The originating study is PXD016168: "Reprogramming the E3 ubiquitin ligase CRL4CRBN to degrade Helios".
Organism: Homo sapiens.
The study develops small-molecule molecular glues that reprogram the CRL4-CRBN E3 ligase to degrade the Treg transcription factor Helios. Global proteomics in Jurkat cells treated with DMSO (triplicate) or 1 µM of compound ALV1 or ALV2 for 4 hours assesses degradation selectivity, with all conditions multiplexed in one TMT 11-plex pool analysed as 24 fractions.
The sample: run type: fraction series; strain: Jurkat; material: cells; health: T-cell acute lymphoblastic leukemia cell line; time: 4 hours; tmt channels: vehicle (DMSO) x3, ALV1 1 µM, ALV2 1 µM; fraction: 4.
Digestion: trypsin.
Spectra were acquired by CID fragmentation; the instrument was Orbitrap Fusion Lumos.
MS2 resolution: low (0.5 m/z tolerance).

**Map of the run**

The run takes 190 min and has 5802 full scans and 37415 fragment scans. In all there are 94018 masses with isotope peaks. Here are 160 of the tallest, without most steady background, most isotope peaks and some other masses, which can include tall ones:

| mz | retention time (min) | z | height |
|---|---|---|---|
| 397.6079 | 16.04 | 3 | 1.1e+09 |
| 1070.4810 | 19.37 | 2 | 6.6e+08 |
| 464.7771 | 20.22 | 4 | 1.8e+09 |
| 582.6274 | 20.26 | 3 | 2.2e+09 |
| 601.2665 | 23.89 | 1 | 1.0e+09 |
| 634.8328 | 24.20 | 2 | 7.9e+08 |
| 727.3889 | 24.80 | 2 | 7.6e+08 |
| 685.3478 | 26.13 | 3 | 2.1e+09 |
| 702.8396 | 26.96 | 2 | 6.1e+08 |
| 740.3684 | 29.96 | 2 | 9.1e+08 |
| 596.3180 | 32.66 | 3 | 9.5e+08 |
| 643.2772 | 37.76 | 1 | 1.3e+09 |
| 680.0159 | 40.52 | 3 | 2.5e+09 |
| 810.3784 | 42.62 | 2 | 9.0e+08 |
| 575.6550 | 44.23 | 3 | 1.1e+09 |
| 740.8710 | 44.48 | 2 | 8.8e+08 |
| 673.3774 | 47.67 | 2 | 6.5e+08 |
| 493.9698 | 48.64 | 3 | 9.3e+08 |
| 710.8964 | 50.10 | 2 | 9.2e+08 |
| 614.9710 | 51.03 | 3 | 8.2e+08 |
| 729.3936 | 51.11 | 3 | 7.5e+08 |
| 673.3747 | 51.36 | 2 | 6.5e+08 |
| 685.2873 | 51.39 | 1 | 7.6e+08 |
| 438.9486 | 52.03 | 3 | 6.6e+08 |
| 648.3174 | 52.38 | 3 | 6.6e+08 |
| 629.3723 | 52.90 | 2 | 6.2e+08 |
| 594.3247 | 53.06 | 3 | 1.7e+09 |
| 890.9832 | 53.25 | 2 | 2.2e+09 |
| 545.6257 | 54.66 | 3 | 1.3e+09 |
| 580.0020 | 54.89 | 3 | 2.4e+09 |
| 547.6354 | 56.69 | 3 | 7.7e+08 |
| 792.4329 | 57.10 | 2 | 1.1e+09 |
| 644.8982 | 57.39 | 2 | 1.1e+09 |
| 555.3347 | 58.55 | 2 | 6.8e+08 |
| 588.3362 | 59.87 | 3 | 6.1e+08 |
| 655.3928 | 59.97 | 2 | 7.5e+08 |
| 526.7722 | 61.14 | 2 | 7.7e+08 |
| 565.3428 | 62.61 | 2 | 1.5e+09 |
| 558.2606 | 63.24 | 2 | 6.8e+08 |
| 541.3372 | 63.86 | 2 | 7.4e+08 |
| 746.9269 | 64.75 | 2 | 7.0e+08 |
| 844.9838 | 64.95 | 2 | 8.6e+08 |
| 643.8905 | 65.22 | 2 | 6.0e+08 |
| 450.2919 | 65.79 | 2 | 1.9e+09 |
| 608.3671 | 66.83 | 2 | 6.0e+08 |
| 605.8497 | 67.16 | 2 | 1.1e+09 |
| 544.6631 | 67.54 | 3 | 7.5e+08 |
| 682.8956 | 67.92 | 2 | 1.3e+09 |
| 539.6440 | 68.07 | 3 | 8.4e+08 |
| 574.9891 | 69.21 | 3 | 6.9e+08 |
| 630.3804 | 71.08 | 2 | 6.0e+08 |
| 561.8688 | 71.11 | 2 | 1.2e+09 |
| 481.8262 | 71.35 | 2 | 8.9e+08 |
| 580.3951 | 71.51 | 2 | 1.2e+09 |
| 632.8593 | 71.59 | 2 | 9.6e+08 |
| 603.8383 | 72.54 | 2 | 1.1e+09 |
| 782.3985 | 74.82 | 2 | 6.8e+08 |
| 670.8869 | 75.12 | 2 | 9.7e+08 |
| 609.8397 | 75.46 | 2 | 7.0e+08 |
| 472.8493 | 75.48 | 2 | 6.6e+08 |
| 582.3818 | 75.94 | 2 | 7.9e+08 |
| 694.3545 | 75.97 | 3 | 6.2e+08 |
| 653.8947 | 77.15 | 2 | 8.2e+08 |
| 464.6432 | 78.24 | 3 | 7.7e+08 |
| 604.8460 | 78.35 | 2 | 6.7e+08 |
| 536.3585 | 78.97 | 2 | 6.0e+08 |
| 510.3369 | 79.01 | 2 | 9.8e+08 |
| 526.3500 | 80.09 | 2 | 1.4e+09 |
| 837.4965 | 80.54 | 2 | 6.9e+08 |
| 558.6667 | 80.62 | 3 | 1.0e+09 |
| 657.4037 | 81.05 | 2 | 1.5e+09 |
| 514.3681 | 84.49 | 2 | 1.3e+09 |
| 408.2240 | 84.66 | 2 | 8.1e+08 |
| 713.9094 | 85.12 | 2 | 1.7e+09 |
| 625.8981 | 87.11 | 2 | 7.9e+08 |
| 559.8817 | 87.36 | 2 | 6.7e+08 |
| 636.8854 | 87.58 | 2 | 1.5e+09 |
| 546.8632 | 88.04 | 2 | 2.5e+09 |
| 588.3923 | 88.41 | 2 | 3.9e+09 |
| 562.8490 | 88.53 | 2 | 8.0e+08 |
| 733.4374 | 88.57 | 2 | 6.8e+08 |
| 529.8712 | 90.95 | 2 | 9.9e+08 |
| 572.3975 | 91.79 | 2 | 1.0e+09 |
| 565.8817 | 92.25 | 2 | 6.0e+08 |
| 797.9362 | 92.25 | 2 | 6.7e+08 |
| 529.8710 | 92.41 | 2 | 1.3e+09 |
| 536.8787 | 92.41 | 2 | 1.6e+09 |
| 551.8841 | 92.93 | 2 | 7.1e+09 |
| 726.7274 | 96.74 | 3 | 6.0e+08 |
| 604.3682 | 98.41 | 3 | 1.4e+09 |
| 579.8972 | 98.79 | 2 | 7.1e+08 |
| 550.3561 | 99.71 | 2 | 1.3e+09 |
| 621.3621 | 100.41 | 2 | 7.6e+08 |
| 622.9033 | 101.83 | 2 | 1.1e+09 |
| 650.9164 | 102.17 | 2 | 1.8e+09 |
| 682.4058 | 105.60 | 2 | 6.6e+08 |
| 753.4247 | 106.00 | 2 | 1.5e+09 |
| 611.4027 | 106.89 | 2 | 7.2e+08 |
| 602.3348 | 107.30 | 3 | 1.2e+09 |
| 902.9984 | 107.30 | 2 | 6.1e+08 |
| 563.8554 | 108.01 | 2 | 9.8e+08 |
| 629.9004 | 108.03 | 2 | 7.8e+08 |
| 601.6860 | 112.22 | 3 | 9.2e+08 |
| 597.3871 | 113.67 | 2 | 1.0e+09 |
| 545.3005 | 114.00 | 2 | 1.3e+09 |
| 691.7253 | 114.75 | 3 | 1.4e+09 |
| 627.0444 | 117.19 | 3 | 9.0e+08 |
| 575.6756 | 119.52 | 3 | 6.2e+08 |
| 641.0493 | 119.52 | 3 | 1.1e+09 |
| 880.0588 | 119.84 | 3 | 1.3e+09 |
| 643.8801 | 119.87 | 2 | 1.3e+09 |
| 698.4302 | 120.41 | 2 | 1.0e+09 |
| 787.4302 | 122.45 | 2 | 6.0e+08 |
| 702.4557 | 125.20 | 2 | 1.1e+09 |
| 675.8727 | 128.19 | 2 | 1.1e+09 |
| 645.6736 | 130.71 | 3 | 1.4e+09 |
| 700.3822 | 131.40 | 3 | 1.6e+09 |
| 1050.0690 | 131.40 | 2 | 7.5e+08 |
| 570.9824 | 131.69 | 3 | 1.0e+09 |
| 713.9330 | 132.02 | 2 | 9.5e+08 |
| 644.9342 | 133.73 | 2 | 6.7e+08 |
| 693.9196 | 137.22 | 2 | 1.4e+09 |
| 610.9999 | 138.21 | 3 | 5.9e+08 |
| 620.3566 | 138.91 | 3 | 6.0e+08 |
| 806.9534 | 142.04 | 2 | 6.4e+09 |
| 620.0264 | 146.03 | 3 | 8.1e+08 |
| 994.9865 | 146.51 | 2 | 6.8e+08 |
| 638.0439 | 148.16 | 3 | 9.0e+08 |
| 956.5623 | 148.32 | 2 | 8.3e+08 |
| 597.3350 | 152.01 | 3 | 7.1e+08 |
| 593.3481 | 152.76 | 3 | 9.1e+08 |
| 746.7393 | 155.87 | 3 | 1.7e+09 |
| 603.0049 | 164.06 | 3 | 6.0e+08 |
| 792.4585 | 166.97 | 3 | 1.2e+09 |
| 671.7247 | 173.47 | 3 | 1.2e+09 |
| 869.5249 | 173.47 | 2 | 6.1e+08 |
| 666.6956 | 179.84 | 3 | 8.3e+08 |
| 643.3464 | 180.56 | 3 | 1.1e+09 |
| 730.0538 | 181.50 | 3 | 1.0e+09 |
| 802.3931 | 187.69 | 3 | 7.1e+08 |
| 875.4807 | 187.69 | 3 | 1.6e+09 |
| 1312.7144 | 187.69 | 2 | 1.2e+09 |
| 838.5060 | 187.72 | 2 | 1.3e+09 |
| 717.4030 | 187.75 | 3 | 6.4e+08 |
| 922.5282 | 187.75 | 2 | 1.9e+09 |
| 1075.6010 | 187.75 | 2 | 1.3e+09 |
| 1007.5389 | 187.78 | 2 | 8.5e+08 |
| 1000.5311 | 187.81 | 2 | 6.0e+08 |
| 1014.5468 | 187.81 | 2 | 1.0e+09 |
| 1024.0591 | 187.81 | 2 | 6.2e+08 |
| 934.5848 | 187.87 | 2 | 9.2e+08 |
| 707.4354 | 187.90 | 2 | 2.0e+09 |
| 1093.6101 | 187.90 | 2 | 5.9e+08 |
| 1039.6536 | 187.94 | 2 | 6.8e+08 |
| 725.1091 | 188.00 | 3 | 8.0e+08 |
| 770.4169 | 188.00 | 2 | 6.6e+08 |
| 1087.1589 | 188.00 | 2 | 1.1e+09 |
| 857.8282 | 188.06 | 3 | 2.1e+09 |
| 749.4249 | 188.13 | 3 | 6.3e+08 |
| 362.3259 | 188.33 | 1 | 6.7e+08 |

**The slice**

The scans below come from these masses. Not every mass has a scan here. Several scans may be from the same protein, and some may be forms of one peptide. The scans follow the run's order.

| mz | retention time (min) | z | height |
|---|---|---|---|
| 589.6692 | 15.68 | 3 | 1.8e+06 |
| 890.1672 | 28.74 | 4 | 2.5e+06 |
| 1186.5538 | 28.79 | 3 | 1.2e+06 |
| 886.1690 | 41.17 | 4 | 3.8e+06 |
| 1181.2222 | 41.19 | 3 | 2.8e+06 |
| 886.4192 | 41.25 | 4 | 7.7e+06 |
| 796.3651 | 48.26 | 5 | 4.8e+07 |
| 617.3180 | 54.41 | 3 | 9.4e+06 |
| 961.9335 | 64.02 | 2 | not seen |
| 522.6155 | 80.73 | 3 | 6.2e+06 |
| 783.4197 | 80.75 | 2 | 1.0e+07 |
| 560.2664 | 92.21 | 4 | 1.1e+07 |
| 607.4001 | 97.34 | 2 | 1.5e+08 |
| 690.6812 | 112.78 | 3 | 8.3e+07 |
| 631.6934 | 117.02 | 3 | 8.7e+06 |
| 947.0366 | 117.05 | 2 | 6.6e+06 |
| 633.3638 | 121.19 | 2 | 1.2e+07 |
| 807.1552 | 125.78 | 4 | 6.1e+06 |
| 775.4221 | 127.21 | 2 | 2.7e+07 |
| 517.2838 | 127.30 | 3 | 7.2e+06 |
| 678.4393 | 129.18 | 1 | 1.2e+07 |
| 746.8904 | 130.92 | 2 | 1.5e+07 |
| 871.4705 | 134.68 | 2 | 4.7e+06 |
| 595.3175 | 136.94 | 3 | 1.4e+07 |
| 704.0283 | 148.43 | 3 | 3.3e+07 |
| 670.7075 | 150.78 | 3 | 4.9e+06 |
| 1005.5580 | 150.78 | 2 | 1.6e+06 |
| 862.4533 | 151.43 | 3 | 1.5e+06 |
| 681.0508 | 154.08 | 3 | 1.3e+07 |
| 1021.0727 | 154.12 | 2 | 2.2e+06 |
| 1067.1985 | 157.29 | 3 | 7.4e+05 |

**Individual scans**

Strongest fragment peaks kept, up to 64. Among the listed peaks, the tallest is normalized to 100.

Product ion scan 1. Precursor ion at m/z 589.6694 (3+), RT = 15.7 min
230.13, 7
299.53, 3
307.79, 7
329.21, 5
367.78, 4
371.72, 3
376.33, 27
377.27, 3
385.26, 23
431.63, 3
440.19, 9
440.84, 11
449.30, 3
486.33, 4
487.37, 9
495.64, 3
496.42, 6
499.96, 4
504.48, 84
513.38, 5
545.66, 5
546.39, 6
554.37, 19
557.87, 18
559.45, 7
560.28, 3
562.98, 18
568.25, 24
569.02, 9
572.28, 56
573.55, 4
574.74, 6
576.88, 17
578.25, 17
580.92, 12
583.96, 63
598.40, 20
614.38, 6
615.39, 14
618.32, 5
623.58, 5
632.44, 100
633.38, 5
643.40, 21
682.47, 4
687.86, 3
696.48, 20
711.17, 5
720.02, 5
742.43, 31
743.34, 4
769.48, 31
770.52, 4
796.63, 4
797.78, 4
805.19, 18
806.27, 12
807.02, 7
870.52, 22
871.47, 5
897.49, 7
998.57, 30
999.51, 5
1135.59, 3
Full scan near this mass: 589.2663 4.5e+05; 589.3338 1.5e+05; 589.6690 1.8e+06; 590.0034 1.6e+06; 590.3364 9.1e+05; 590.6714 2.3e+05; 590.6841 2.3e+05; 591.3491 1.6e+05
Ions assigned:
y1: 376.33
y2: 504.48
y3: 632.44
y4: 769.48
y4²⁺: 385.26
y5: 897.49
y5²⁺: 449.30
y6²⁺: 513.38
y7²⁺: 562.98
y8²⁺: 598.40
y10²⁺: 720.02
b1: 329.21
b3: 572.28
b4: 643.40
b5: 742.43
b5²⁺: 371.72
b6: 870.52
b7: 998.57
b7²⁺: 499.96
b8: 1135.59
b8²⁺: 568.25
b10²⁺: 696.48
y2-H2O: 486.33
y2-NH3: 487.37
y3-H2O: 614.38
b3-H2O: 554.37
y3-NH3 or a4: 615.39
parent-H2O³⁺: 583.96
y1 iso1: 377.27
y3 iso1: 633.38
b5 iso1: 743.34
y4 iso1: 770.52
b6 iso1: 871.47
b7 iso1: 999.51
Best hit: [+229.1629]-VQDAVQQHQQK[+229.1629] [almost certain, 99%]

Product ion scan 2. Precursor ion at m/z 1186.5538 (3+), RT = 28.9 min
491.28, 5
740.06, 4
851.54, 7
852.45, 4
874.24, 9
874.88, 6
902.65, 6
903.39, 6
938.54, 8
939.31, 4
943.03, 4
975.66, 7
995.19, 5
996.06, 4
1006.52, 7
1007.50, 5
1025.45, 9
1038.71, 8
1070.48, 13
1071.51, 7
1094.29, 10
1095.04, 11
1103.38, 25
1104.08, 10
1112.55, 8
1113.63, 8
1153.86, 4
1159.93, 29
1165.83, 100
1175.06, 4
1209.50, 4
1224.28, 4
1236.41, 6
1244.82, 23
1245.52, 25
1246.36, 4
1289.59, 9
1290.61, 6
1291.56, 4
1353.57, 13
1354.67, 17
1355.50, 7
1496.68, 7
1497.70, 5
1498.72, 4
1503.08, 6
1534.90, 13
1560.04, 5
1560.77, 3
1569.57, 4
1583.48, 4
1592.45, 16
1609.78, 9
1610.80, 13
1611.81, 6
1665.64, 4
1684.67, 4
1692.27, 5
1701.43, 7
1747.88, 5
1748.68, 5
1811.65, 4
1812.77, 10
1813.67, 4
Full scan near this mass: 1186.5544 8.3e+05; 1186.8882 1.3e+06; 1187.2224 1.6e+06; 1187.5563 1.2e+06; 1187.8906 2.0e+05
Ions assigned:
y7: 1070.48
y10: 1353.57
y12: 1569.57
y15: 1811.65
y20²⁺: 1175.06
b7: 851.54
b8: 938.54
b9: 1025.45
b10: 1112.55
b11: 1209.50
b14: 1496.68
b15: 1609.78
b17²⁺: 902.65
b19²⁺: 995.19
b20²⁺: 1038.71
b21²⁺: 1103.38
b24²⁺: 1244.82
y13-H2O: 1665.64
y20-H2O²⁺: 1165.83
b21-H2O²⁺: 1094.29
b16²⁺ or y23³⁺: 874.24
b7 iso1: 852.45
y7 iso1: 1071.51
b14 iso1: 1497.70
Best hit: [+229.1629]-SSSSTTASSSPSTVIHGANSEPADSTEM[+15.9949]DDK[+229.1629] [highly likely, 90%]

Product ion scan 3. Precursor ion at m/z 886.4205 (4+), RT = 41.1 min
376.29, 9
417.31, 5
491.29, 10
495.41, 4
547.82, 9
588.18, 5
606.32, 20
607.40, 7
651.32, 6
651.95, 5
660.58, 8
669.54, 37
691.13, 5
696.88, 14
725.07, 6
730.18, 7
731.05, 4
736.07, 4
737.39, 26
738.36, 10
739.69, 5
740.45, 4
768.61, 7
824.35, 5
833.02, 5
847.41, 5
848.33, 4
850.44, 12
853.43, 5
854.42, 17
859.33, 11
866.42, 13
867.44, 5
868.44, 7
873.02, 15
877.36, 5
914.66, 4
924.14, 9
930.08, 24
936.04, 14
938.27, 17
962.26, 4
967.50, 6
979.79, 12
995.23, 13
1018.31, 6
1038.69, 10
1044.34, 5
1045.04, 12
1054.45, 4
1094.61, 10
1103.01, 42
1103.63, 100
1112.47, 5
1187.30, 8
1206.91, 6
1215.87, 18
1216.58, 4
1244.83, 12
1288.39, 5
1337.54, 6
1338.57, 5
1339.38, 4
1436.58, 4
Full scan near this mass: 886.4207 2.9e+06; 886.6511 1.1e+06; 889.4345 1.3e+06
Ions assigned:
y1: 376.29
y3: 606.32
y4: 737.39
y5: 866.42
y6: 967.50
y7: 1054.45
y10: 1337.54
y10²⁺: 669.54
y21²⁺: 1215.87
b10: 1112.47
b19²⁺: 995.23
b20²⁺: 1038.69
b21²⁺: 1103.01
b23²⁺: 1187.30
b24²⁺: 1244.83
a5: 651.32
y2 or b3: 491.29
y3 iso1: 607.40
y4 iso1: 738.36
y5 iso1: 867.44
Best hit: [+229.1629]-SSSSTTASSSPSTVIHGANSEPADSTEMDDK[+229.1629] picked at isotope +1 [highly likely, 90%]

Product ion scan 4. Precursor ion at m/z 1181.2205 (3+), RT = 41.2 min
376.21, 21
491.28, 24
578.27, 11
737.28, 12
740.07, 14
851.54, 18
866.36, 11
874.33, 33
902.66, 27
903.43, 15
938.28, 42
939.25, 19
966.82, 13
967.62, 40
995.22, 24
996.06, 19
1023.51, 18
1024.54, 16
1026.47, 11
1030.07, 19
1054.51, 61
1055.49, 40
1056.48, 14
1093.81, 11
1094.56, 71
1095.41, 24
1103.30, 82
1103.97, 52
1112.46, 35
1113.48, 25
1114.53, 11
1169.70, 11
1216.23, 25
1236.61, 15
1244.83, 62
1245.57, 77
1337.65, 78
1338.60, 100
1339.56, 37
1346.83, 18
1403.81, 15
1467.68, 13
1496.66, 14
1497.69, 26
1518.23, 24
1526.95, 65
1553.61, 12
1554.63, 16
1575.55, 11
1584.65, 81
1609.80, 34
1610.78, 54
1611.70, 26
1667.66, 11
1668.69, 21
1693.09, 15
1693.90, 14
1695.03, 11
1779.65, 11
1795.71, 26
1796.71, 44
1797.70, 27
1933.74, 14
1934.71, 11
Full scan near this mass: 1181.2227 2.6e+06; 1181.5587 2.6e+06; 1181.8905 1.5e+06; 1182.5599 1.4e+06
Relative to scan 2, the neutral mass is about 16.00 Da lighter. Shared peaks include that scan's b7, b10, b14, b15, b17²⁺, b19²⁺, b21²⁺ and b24²⁺. Shifted by that mass: scan 2's y7 to 1054.51, y10 to 1337.65, y12 to 1553.61, y15 to 1795.71.
Ions assigned:
y4: 737.28
y5: 866.36
y6: 967.62
y7: 1054.51
y8: 1169.70
y10: 1337.65
y12: 1553.61
y13: 1667.66
y15: 1795.71
y16²⁺: 966.82
y17²⁺: 1023.51
b4: 578.27
b7: 851.54
b10: 1112.46
b14: 1496.66
b15: 1609.80
b16²⁺: 874.33
b17²⁺: 902.66
b19²⁺: 995.22
b21²⁺: 1103.30
b24²⁺: 1244.83
b26²⁺: 1338.60
y1 or a2: 376.21
y2 or b3: 491.28
b18²⁺ or b8: 938.28
y7 iso1: 1055.49
b10 iso1: 1113.48
Best hit: [+229.1629]-SSSSTTASSSPSTVIHGANSEPADSTEMDDK[+229.1629] [almost certain, 99%]

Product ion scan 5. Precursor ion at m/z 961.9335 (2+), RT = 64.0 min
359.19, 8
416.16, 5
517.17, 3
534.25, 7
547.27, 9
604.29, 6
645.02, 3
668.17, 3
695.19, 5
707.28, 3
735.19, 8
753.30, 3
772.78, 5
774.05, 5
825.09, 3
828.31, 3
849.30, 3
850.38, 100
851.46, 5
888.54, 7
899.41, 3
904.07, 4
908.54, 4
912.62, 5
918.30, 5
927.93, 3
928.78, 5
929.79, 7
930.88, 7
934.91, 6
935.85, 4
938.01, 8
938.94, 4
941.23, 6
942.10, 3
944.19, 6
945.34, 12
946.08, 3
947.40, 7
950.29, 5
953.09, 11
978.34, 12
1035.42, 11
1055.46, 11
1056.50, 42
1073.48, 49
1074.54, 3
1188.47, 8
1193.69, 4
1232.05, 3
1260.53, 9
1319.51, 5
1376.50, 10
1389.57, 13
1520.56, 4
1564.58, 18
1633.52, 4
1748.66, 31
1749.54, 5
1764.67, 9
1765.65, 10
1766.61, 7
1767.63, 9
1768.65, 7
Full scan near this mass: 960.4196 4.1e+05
Ions assigned:
y4: 534.25
y7: 888.54
y8: 945.34
y9: 1073.48
y10: 1188.47
y11: 1319.51
y12: 1376.50
y14: 1564.58
b1: 359.19
b2: 416.16
b3: 547.27
b4: 604.29
b5: 735.19
b6: 850.38
b7: 978.34
b8: 1035.42
b10: 1260.53
b11: 1389.57
b12: 1520.56
b14: 1748.66
y4-NH3: 517.17
y9-H2O: 1055.46
y9-NH3: 1056.50
a5: 707.28
parent-H2O²⁺: 953.09
b6 iso1: 851.46
y9 iso1: 1074.54
b14 iso1: 1749.54
Best hit: [+229.1629]-EGMGMDQGPQEMIDR [almost certain, 99%]

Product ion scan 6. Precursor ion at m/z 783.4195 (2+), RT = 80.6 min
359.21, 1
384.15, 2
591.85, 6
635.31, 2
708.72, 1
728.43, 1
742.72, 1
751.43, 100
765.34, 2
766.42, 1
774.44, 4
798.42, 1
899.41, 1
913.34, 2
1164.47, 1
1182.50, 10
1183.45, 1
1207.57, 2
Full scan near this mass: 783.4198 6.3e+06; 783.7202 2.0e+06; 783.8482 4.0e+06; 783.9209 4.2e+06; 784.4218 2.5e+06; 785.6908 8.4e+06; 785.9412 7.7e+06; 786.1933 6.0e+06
Ions assigned:
b5: 728.43
parent-H2O²⁺: 774.44
Best hit: [+229.1629]-EAGLQM[+15.9949]FGQLAR [highly likely, 90%]

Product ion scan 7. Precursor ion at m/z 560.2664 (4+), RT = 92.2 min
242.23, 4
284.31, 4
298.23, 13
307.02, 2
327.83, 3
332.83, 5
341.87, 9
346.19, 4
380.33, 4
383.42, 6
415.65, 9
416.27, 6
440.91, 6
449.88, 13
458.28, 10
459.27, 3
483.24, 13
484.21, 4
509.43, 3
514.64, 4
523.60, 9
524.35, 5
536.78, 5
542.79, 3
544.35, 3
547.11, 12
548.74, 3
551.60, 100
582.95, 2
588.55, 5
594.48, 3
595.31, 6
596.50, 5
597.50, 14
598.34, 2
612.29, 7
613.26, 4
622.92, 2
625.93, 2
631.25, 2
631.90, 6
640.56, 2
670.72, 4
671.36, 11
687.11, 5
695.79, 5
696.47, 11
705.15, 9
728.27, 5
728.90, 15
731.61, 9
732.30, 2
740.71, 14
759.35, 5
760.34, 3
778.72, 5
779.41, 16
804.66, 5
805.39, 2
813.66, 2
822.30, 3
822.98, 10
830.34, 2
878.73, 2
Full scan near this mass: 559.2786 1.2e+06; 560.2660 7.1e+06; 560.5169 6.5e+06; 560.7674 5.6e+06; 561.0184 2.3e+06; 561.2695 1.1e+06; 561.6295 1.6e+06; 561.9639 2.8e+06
Ions assigned:
y3: 346.19
y4: 483.24
y5: 612.29
y6: 759.35
y7: 830.34
y7²⁺: 415.65
y10²⁺: 597.50
y12²⁺: 728.27
b2: 458.28
b3²⁺: 298.23
b4²⁺: 341.87
b6²⁺: 449.88
b10²⁺: 705.15
b11²⁺: 740.71
b11-H2O²⁺: 731.61
y9²⁺ or b7²⁺: 523.60
b2 iso1: 459.27
y4 iso1: 484.21
y5 iso1: 613.26
y6 iso1: 760.34
Best hit: [+229.1629]-LDHSTDFFSEAFEHNGR [almost certain, 99%]

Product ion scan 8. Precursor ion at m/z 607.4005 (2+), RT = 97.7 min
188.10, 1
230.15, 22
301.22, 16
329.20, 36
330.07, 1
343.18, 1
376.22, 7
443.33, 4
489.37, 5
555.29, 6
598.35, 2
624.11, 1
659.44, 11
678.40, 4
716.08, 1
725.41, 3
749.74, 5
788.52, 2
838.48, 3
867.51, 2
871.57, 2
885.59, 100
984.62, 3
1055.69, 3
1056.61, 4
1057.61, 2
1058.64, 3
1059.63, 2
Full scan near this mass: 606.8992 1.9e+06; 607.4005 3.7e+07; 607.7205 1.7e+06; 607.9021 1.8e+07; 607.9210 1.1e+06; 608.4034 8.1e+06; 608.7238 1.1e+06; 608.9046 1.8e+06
Ions assigned:
y1: 376.22
y2: 489.37
y4: 659.44
y5: 788.52
y6: 885.59
y6²⁺: 443.33
b1: 329.20
b3: 555.29
b5: 725.41
b6: 838.48
y6-H2O: 867.51
a1: 301.22
parent-H2O²⁺: 598.35
Best hit: [+229.1629]-VPEGLLK[+229.1629] [almost certain, 99%]

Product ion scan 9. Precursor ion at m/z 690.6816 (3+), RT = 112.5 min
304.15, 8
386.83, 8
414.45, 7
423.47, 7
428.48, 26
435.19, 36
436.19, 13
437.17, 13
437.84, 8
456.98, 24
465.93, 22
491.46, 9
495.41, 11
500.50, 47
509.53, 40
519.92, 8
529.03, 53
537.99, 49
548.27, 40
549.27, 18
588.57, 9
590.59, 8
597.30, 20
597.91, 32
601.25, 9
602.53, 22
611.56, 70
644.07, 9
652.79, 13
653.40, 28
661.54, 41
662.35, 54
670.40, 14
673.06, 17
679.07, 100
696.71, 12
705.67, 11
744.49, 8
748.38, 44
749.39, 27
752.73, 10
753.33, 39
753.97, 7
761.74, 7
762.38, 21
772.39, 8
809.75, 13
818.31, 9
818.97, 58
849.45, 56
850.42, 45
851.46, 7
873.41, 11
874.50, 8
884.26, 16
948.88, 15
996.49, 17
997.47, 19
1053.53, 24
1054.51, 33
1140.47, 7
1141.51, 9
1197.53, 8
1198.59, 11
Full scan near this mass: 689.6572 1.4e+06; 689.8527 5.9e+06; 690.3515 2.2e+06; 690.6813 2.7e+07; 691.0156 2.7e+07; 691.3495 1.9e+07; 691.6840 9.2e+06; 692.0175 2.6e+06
Ions assigned:
y2: 304.15
y3: 435.19
y4: 548.27
y6: 748.38
y7: 849.45
y8: 996.49
y9: 1053.53
y10: 1140.47
y11: 1197.53
b3: 601.25
b6: 772.39
b6²⁺: 386.83
b7: 873.41
b8²⁺: 465.93
b9²⁺: 509.53
b10²⁺: 537.99
b11²⁺: 611.56
b13²⁺: 705.67
b14²⁺: 762.38
b15²⁺: 818.31
b16²⁺: 884.26
b17²⁺: 948.88
b11-H2O²⁺: 602.53
b12-H2O²⁺: 652.79
a6: 744.49
y5 or b12²⁺: 661.54
y3 iso1: 436.19
y4 iso1: 549.27
y6 iso1: 749.39
Best hit: [+229.1629]-HSFGGGTGSGFTSLLMER [almost certain, 99%]

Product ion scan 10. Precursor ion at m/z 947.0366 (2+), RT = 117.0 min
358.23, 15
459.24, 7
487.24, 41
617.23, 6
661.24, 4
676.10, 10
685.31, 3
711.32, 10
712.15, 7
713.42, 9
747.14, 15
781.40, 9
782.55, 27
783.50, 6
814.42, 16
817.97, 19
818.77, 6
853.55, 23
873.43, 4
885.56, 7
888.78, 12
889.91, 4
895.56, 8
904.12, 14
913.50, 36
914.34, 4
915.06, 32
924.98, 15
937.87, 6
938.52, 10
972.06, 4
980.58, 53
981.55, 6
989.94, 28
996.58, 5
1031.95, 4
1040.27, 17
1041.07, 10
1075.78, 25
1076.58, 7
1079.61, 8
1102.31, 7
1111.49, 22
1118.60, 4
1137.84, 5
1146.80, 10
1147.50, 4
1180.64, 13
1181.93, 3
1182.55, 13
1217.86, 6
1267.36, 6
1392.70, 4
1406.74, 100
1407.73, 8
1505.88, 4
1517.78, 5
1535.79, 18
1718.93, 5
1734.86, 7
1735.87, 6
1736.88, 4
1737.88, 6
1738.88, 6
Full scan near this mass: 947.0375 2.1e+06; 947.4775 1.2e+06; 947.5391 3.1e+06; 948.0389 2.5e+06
Ions assigned:
y7: 782.55
y9: 980.58
y10: 1079.61
y11: 1180.64
y13: 1406.74
y14: 1535.79
b1: 358.23
b2: 487.24
b4: 713.42
b5: 814.42
b6: 913.50
b8: 1111.49
b11: 1392.70
b12: 1505.88
b14: 1718.93
y14-H2O: 1517.78
b6-H2O: 895.56
a2: 459.24
a6: 885.56
y7 iso1: 783.50
b6 iso1: 914.34
y9 iso1: 981.55
y13 iso1: 1407.73
Best hit: [+229.1629]-QEPETVPTPALLNVR [almost certain, 99%]

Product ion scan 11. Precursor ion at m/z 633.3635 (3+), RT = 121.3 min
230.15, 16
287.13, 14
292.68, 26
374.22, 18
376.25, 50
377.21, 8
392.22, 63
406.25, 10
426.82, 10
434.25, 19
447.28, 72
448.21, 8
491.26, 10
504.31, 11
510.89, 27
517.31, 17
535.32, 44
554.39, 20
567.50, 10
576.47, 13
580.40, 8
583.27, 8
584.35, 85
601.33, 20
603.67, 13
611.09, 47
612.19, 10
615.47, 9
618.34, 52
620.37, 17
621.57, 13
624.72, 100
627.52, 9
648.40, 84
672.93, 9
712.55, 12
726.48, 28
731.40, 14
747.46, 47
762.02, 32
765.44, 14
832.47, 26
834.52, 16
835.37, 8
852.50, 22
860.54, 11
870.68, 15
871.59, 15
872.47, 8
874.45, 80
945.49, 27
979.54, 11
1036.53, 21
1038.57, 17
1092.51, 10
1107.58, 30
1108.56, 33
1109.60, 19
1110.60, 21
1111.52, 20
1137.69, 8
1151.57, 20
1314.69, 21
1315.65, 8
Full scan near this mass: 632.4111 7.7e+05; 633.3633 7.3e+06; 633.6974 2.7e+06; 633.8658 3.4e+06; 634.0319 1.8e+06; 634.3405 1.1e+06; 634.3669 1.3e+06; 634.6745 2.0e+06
Ions assigned: none
Best hit: none found

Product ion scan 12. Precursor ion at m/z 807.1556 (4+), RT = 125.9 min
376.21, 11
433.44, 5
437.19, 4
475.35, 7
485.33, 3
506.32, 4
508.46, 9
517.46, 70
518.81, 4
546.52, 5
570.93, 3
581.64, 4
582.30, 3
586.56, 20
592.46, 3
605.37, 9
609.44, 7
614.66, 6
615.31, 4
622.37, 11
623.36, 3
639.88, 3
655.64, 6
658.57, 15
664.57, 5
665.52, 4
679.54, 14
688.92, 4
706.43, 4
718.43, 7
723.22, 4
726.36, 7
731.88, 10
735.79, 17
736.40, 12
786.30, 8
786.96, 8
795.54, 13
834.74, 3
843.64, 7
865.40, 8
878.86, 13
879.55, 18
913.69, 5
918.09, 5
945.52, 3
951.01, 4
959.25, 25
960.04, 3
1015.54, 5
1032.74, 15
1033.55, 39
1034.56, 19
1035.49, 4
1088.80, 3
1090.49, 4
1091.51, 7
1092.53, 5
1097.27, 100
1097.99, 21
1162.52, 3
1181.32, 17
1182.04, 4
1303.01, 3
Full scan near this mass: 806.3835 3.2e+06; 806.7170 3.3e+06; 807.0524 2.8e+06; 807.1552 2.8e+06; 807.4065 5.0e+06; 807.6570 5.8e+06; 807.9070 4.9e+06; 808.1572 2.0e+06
Ions assigned:
y1: 376.21
y2: 475.35
y3: 622.37
y5: 865.40
y7: 1033.55
y7²⁺: 517.46
y8: 1162.52
b10²⁺: 679.54
b12²⁺: 786.30
b13²⁺: 843.64
b15²⁺: 959.25
b16²⁺: 1032.74
b17²⁺: 1097.27
b19²⁺: 1181.32
y3-NH3: 605.37
y7-H2O: 1015.54
b11²⁺ or y10²⁺: 735.79
b14²⁺ or y13²⁺: 878.86
y3 iso1: 623.36
y7 iso1: 1034.56
Best hit: [+229.1629]-AYHEQLSVAEITNAC[+57.0215]FEPAN[+0.9840]QM[+15.9949]VK[+229.1629] [more likely than not, 70%]; [+229.1629]-AYHEQLSVAEITNAC[+57.0215]FEPANQ[+0.9840]M[+15.9949]VK[+229.1629] [less likely, 25%]
The doubt is over which residue is modified.

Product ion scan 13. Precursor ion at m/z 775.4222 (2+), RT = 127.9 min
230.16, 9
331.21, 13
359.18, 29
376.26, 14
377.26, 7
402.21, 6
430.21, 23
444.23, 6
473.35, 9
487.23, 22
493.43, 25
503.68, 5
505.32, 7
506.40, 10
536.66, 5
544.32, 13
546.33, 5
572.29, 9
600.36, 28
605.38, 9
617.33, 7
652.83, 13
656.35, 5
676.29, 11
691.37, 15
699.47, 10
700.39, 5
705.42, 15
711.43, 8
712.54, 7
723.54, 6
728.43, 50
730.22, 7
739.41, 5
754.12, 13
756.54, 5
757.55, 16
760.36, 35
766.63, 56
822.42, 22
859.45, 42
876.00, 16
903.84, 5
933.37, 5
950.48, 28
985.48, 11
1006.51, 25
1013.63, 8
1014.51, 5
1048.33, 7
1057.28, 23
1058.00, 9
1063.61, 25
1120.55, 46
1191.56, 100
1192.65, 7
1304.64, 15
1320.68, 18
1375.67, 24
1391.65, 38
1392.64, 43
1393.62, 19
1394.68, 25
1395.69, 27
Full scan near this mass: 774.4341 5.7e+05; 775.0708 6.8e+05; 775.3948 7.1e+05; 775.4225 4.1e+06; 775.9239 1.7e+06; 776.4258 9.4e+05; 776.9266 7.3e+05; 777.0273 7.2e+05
Ions assigned:
y5: 544.32
y6: 691.37
y7: 822.42
y8: 950.48
y10: 1120.55
y11: 1191.56
b2: 430.21
b4: 600.36
b5: 728.43
b6: 859.45
b7: 1006.51
b10: 1304.64
b11: 1375.67
y8-NH3: 933.37
b5-NH3: 711.43
a1: 331.21
a2: 402.21
a4: 572.29
y3 or b1: 359.18
y4 or b3: 487.23
y9 or b8: 1063.61
parent-H2O²⁺: 766.63
y11 iso1: 1192.65
Best hit: [+229.1629]-EAGLQMFGQLAR [almost certain, 99%]

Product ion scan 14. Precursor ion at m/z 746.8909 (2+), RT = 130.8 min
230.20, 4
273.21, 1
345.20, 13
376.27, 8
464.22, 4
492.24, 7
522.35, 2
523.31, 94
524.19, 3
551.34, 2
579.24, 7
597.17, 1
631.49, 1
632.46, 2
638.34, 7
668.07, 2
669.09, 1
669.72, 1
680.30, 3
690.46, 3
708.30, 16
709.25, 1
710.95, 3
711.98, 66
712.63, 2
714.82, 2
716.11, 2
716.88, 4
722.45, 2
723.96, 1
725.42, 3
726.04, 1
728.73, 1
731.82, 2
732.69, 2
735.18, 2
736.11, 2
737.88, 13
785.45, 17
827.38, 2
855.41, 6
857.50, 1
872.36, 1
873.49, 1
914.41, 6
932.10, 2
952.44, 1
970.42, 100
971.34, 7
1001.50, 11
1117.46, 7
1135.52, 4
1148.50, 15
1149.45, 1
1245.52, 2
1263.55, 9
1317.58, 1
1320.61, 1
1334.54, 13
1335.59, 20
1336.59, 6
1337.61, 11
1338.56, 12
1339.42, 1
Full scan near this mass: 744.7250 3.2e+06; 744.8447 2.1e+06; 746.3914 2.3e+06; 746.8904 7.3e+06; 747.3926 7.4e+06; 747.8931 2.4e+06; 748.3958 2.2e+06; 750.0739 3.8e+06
Ions assigned:
y1: 376.27
y2: 523.31
y3: 638.34
y4: 785.45
y5: 914.41
y6: 1001.50
y7: 1148.50
b1: 345.20
b2: 492.24
b3: 579.24
b4: 708.30
b5: 855.41
b6: 970.42
b7: 1117.46
b4-H2O: 690.46
b6-H2O: 952.44
a2: 464.22
a4: 680.30
parent-H2O²⁺: 737.88
y2 iso1: 524.19
b4 iso1: 709.25
b6 iso1: 971.34
y7 iso1: 1149.45
Best hit: [+229.1629]-DFSEFDFK[+229.1629] [almost certain, 99%]

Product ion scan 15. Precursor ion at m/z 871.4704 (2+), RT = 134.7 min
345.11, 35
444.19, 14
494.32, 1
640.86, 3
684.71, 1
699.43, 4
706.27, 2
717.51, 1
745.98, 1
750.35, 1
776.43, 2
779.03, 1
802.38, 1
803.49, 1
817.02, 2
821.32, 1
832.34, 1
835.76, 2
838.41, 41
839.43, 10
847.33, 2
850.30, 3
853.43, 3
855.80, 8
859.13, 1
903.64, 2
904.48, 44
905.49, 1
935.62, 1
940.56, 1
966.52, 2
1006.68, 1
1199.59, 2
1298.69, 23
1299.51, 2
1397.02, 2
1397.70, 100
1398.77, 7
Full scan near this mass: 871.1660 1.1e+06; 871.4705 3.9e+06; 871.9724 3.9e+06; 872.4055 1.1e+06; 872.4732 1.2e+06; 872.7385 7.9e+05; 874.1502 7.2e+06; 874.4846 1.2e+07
Ions assigned:
y4: 345.11
y5: 444.19
y9: 838.41
b5: 776.43
b6: 904.48
b9: 1199.59
b10: 1298.69
b11: 1397.70
y9 iso1: 839.43
b6 iso1: 905.49
b10 iso1: 1299.51
b11 iso1: 1398.77
Best hit: [+229.1629]-VGINYQPPTVVPGGD [highly likely, 90%]

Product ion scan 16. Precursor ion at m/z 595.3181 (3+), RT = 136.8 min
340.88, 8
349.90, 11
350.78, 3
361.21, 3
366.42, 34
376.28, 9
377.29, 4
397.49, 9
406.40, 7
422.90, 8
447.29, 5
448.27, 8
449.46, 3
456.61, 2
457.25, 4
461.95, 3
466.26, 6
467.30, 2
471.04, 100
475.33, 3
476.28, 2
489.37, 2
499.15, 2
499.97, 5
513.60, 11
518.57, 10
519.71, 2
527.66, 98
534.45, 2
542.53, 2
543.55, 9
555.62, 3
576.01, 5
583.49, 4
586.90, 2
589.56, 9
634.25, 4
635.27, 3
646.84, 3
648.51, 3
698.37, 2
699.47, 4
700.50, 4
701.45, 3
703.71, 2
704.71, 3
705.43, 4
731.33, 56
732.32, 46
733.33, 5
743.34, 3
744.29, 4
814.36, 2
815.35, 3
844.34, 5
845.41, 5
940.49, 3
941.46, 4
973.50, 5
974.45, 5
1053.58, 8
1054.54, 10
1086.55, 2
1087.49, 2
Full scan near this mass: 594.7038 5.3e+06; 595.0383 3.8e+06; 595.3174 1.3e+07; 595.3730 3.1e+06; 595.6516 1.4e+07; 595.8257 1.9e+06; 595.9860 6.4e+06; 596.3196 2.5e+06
Ions assigned:
y3: 361.21
y5: 634.25
y6: 731.33
y6²⁺: 366.42
y7: 844.34
y7²⁺: 422.90
y8: 973.50
y9: 1086.55
y9²⁺: 543.55
b2: 466.26
b4: 698.37
b4²⁺: 349.90
b6: 940.49
b6²⁺: 471.04
b7: 1053.58
b7²⁺: 527.66
b4-H2O²⁺: 340.88
b7-H2O²⁺: 518.57
parent-H2O³⁺: 589.56
b2 iso1: 467.30
Best hit: [+229.1629]-VHMTLELPWSADR [almost certain, 99%]

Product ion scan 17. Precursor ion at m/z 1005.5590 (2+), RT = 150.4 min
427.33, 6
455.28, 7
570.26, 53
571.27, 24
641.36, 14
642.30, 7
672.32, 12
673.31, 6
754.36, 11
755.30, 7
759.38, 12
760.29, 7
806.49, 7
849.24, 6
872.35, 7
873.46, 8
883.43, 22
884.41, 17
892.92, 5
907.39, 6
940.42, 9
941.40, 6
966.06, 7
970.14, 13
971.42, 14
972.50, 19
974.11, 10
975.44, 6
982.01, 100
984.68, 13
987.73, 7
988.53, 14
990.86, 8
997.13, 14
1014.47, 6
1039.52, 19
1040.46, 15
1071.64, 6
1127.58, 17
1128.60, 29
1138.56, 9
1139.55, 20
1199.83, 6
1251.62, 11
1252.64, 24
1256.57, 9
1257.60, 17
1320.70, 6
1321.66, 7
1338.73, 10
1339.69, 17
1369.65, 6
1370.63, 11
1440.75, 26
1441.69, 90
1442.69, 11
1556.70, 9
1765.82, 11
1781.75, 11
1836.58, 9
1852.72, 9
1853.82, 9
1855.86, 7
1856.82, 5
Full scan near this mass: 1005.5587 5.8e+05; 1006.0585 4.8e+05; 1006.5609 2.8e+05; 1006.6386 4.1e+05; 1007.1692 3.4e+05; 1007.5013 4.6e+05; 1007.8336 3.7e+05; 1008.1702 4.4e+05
Ions assigned:
y6: 672.32
y7: 759.38
y8: 872.35
y9: 971.42
y11: 1127.58
y12: 1256.57
y13: 1369.65
y14: 1440.75
b2: 455.28
b3: 570.26
b4: 641.36
b5: 754.36
b6: 883.43
b7: 940.42
b8: 1039.52
b9: 1138.56
b10: 1251.62
b11: 1338.73
b11-H2O: 1320.70
b11-NH3: 1321.66
a2: 427.33
b3 iso1: 571.27
b4 iso1: 642.30
y6 iso1: 673.31
y7 iso1: 760.29
b7 iso1: 941.40
b8 iso1: 1040.46
Best hit: [+229.1629]-PQDALEGVVLSPSLEAR [almost certain, 99%]

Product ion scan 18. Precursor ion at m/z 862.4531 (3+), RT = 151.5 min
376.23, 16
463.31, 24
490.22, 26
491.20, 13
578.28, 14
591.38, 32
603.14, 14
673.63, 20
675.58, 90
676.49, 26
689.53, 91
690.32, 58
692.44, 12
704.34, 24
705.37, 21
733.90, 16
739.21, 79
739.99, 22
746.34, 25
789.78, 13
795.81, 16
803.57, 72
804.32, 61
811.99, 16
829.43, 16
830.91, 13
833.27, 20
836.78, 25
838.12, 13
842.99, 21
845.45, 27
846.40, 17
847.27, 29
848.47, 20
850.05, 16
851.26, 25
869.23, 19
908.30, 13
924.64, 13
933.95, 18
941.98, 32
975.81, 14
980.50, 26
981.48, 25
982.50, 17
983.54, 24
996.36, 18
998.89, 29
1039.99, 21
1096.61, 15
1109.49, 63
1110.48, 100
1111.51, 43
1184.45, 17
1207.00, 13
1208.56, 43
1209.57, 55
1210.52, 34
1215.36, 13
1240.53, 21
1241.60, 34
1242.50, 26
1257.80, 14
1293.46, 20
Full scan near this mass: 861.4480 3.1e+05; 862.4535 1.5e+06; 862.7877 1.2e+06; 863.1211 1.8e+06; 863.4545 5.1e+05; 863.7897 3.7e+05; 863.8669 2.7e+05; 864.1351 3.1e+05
Ions assigned:
y5: 603.14
y6: 704.34
y8: 980.50
y9: 1109.49
y10: 1208.56
y11²⁺: 673.63
y14²⁺: 795.81
b3: 591.38
b8: 1096.61
b10: 1240.53
b11²⁺: 689.53
b12²⁺: 739.21
b13²⁺: 803.57
b15²⁺: 941.98
y4 or b2: 490.22
Best hit: [+229.1629]-FLTPGYSTSGHVELYTISVER [almost certain, 99%]

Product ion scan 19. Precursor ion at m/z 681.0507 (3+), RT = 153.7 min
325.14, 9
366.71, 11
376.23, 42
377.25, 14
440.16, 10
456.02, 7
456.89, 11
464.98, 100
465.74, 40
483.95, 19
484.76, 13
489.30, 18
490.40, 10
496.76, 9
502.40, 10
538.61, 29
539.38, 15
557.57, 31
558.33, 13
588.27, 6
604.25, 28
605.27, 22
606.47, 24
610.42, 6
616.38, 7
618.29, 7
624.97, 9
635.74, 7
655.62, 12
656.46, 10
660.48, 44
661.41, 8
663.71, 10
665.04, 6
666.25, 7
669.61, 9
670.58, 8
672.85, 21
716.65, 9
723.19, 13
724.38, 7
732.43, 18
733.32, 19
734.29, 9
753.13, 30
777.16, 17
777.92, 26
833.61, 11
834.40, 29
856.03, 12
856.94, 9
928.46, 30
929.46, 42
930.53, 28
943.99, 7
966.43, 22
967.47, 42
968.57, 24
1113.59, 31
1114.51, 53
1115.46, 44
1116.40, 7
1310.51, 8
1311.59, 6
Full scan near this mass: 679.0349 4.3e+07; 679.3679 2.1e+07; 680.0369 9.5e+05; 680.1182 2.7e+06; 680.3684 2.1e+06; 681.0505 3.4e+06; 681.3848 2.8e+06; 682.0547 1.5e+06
Ions assigned:
y1: 376.23
y2: 489.30
y3: 604.25
y4: 732.43
y4²⁺: 366.71
y6: 928.46
y6²⁺: 464.98
y7²⁺: 538.61
y11²⁺: 716.65
b4: 610.42
b8: 966.43
b8²⁺: 483.95
b9: 1113.59
b9²⁺: 557.57
b11²⁺: 655.62
b13²⁺: 777.16
b14²⁺: 833.61
y1 iso1: 377.25
Best hit: [+229.1629]-PGPELGGEFPVQDLK[+229.1629] [almost certain, 99%]

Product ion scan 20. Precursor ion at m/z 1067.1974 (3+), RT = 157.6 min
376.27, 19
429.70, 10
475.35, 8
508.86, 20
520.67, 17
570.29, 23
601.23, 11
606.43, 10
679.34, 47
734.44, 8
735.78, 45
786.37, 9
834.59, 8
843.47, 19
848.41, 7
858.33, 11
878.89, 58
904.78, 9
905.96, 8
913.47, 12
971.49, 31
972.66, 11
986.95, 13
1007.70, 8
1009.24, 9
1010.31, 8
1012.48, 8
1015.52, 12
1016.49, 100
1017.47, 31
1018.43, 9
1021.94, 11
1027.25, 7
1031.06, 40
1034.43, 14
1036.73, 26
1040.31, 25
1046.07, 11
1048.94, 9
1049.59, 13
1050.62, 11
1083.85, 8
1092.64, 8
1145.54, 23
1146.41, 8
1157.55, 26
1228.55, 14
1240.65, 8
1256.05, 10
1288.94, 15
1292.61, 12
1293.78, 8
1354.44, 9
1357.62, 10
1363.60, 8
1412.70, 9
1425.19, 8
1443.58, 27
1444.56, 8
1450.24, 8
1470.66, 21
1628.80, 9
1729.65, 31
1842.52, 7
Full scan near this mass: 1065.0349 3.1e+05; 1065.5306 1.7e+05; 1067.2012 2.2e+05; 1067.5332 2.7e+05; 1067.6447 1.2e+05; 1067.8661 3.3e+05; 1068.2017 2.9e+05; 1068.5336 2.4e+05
Ions assigned:
y1: 376.27
y2: 475.35
y3: 606.43
y4: 734.44
y5: 848.41
y7: 1016.49
y7²⁺: 508.86
y8: 1145.54
y9: 1292.61
y10: 1443.58
y12: 1628.80
y13: 1729.65
y15²⁺: 986.95
y16²⁺: 1021.94
y23²⁺: 1450.24
b3: 601.23
b5: 858.33
b5²⁺: 429.70
b6: 971.49
b8: 1157.55
b9: 1228.55
b10: 1357.62
b10²⁺: 679.34
b11: 1470.66
b11²⁺: 735.78
b12²⁺: 786.37
b13²⁺: 843.47
b14²⁺: 878.89
b17²⁺: 1092.64
b22²⁺: 1363.60
b23²⁺: 1412.70
b13-H2O²⁺: 834.59
b6 iso1: 972.66
y7 iso1: 1017.47
y8 iso1: 1146.41
y9 iso1: 1293.78
y10 iso1: 1444.56
Best hit: [+229.1629]-AYHEQLSVAEITNAC[+47.9847]FEPANQMVK[+229.1629] [highly likely, 90%]

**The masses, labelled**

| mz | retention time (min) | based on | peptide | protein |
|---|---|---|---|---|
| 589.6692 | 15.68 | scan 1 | [+229.1629]-VQDAVQQHQQK[+229.1629] | ATAD3A |
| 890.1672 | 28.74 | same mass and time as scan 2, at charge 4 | [+229.1629]-SSSSTTASSSPSTVIHGANSEPADSTEM[+15.9949]DDK[+229.1629] | MADD |
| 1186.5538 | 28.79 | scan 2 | [+229.1629]-SSSSTTASSSPSTVIHGANSEPADSTEM[+15.9949]DDK[+229.1629] | MADD |
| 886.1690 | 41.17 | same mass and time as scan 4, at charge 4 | [+229.1629]-SSSSTTASSSPSTVIHGANSEPADSTEMDDK[+229.1629] | MADD |
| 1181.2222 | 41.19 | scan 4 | [+229.1629]-SSSSTTASSSPSTVIHGANSEPADSTEMDDK[+229.1629] | MADD |
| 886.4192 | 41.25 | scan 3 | [+229.1629]-SSSSTTASSSPSTVIHGANSEPADSTEMDDK[+229.1629] picked at isotope +1 | MADD |
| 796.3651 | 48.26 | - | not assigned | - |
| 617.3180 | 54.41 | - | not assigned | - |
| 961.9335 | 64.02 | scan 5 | [+229.1629]-EGMGMDQGPQEMIDR | MADD |
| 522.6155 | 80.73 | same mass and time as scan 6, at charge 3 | [+229.1629]-EAGLQM[+15.9949]FGQLAR | UBE4A |
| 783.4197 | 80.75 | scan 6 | [+229.1629]-EAGLQM[+15.9949]FGQLAR | UBE4A |
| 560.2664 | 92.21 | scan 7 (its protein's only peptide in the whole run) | [+229.1629]-LDHSTDFFSEAFEHNGR | GBE1 (rests on one peptide) |
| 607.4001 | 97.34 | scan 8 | [+229.1629]-VPEGLLK[+229.1629] | YRDC |
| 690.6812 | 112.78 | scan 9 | [+229.1629]-HSFGGGTGSGFTSLLMER | TUBA1A (or a close relative) |
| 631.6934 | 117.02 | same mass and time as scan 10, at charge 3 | [+229.1629]-QEPETVPTPALLNVR | SBNO1 |
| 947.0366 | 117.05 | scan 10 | [+229.1629]-QEPETVPTPALLNVR | SBNO1 |
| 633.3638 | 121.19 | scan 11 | not assigned | - |
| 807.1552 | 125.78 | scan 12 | [+229.1629]-AYHEQLSVAEITNAC[+57.0215]FEPAN[+0.9840]QM[+15.9949]VK[+229.1629] (site uncertain) | TUBA1A (or a close relative) |
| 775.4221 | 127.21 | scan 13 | [+229.1629]-EAGLQMFGQLAR | UBE4A |
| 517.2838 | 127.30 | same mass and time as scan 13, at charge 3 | [+229.1629]-EAGLQMFGQLAR | UBE4A |
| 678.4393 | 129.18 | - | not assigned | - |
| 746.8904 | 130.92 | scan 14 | [+229.1629]-DFSEFDFK[+229.1629] | UBE4A |
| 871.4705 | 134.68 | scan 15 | [+229.1629]-VGINYQPPTVVPGGD | TUBA1A (or a close relative) |
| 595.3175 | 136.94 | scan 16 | [+229.1629]-VHMTLELPWSADR | SBNO1 (or a close relative) |
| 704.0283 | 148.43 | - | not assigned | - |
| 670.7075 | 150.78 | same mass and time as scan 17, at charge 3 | [+229.1629]-PQDALEGVVLSPSLEAR | ATAD3A |
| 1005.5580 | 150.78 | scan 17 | [+229.1629]-PQDALEGVVLSPSLEAR | ATAD3A |
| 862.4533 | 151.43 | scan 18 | [+229.1629]-FLTPGYSTSGHVELYTISVER | SBNO1 |
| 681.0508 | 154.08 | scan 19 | [+229.1629]-PGPELGGEFPVQDLK[+229.1629] | MADD |
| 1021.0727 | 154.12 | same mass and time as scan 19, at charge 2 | [+229.1629]-PGPELGGEFPVQDLK[+229.1629] | MADD |
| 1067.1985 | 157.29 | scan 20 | [+229.1629]-AYHEQLSVAEITNAC[+47.9847]FEPANQMVK[+229.1629] | TUBA1A (or a close relative) |

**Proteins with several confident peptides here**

- Scans 1 and 17: 2 peptides of ATPase family AAA domain-containing protein 3A (ATAD3A, Q9NVI7). These scans cover residues 311-327 and 558-568 of its 586 residues.
- Scans 2, 3, 4, 5 and 19: 3 peptides of MAP kinase-activating death domain protein (MADD, Q8WXG6). These scans cover residues 700-730, 1337-1351 and 1538-1552 of its 1647 residues.
- Scans 6, 13 and 14: 2 peptides of Ubiquitin conjugation factor E4 A (UBE4A, Q14139). These scans cover residues 833-844 and 900-907 of its 1066 residues.
- Scans 9, 12, 15 and 20: 3 peptides of Tubulin alpha-1A chain (TUBA1A, Q71U36). These scans cover residues 139-156, 281-304 and 353-367 of its 451 residues. Each could also come from a close relative.
- Scans 10, 16 and 18: 3 peptides of Protein strawberry notch homolog 1 (SBNO1, A3KN83). These scans cover residues 65-79, 961-973 and 1164-1184 of its 1393 residues. 1 of the peptides could also come from a close relative.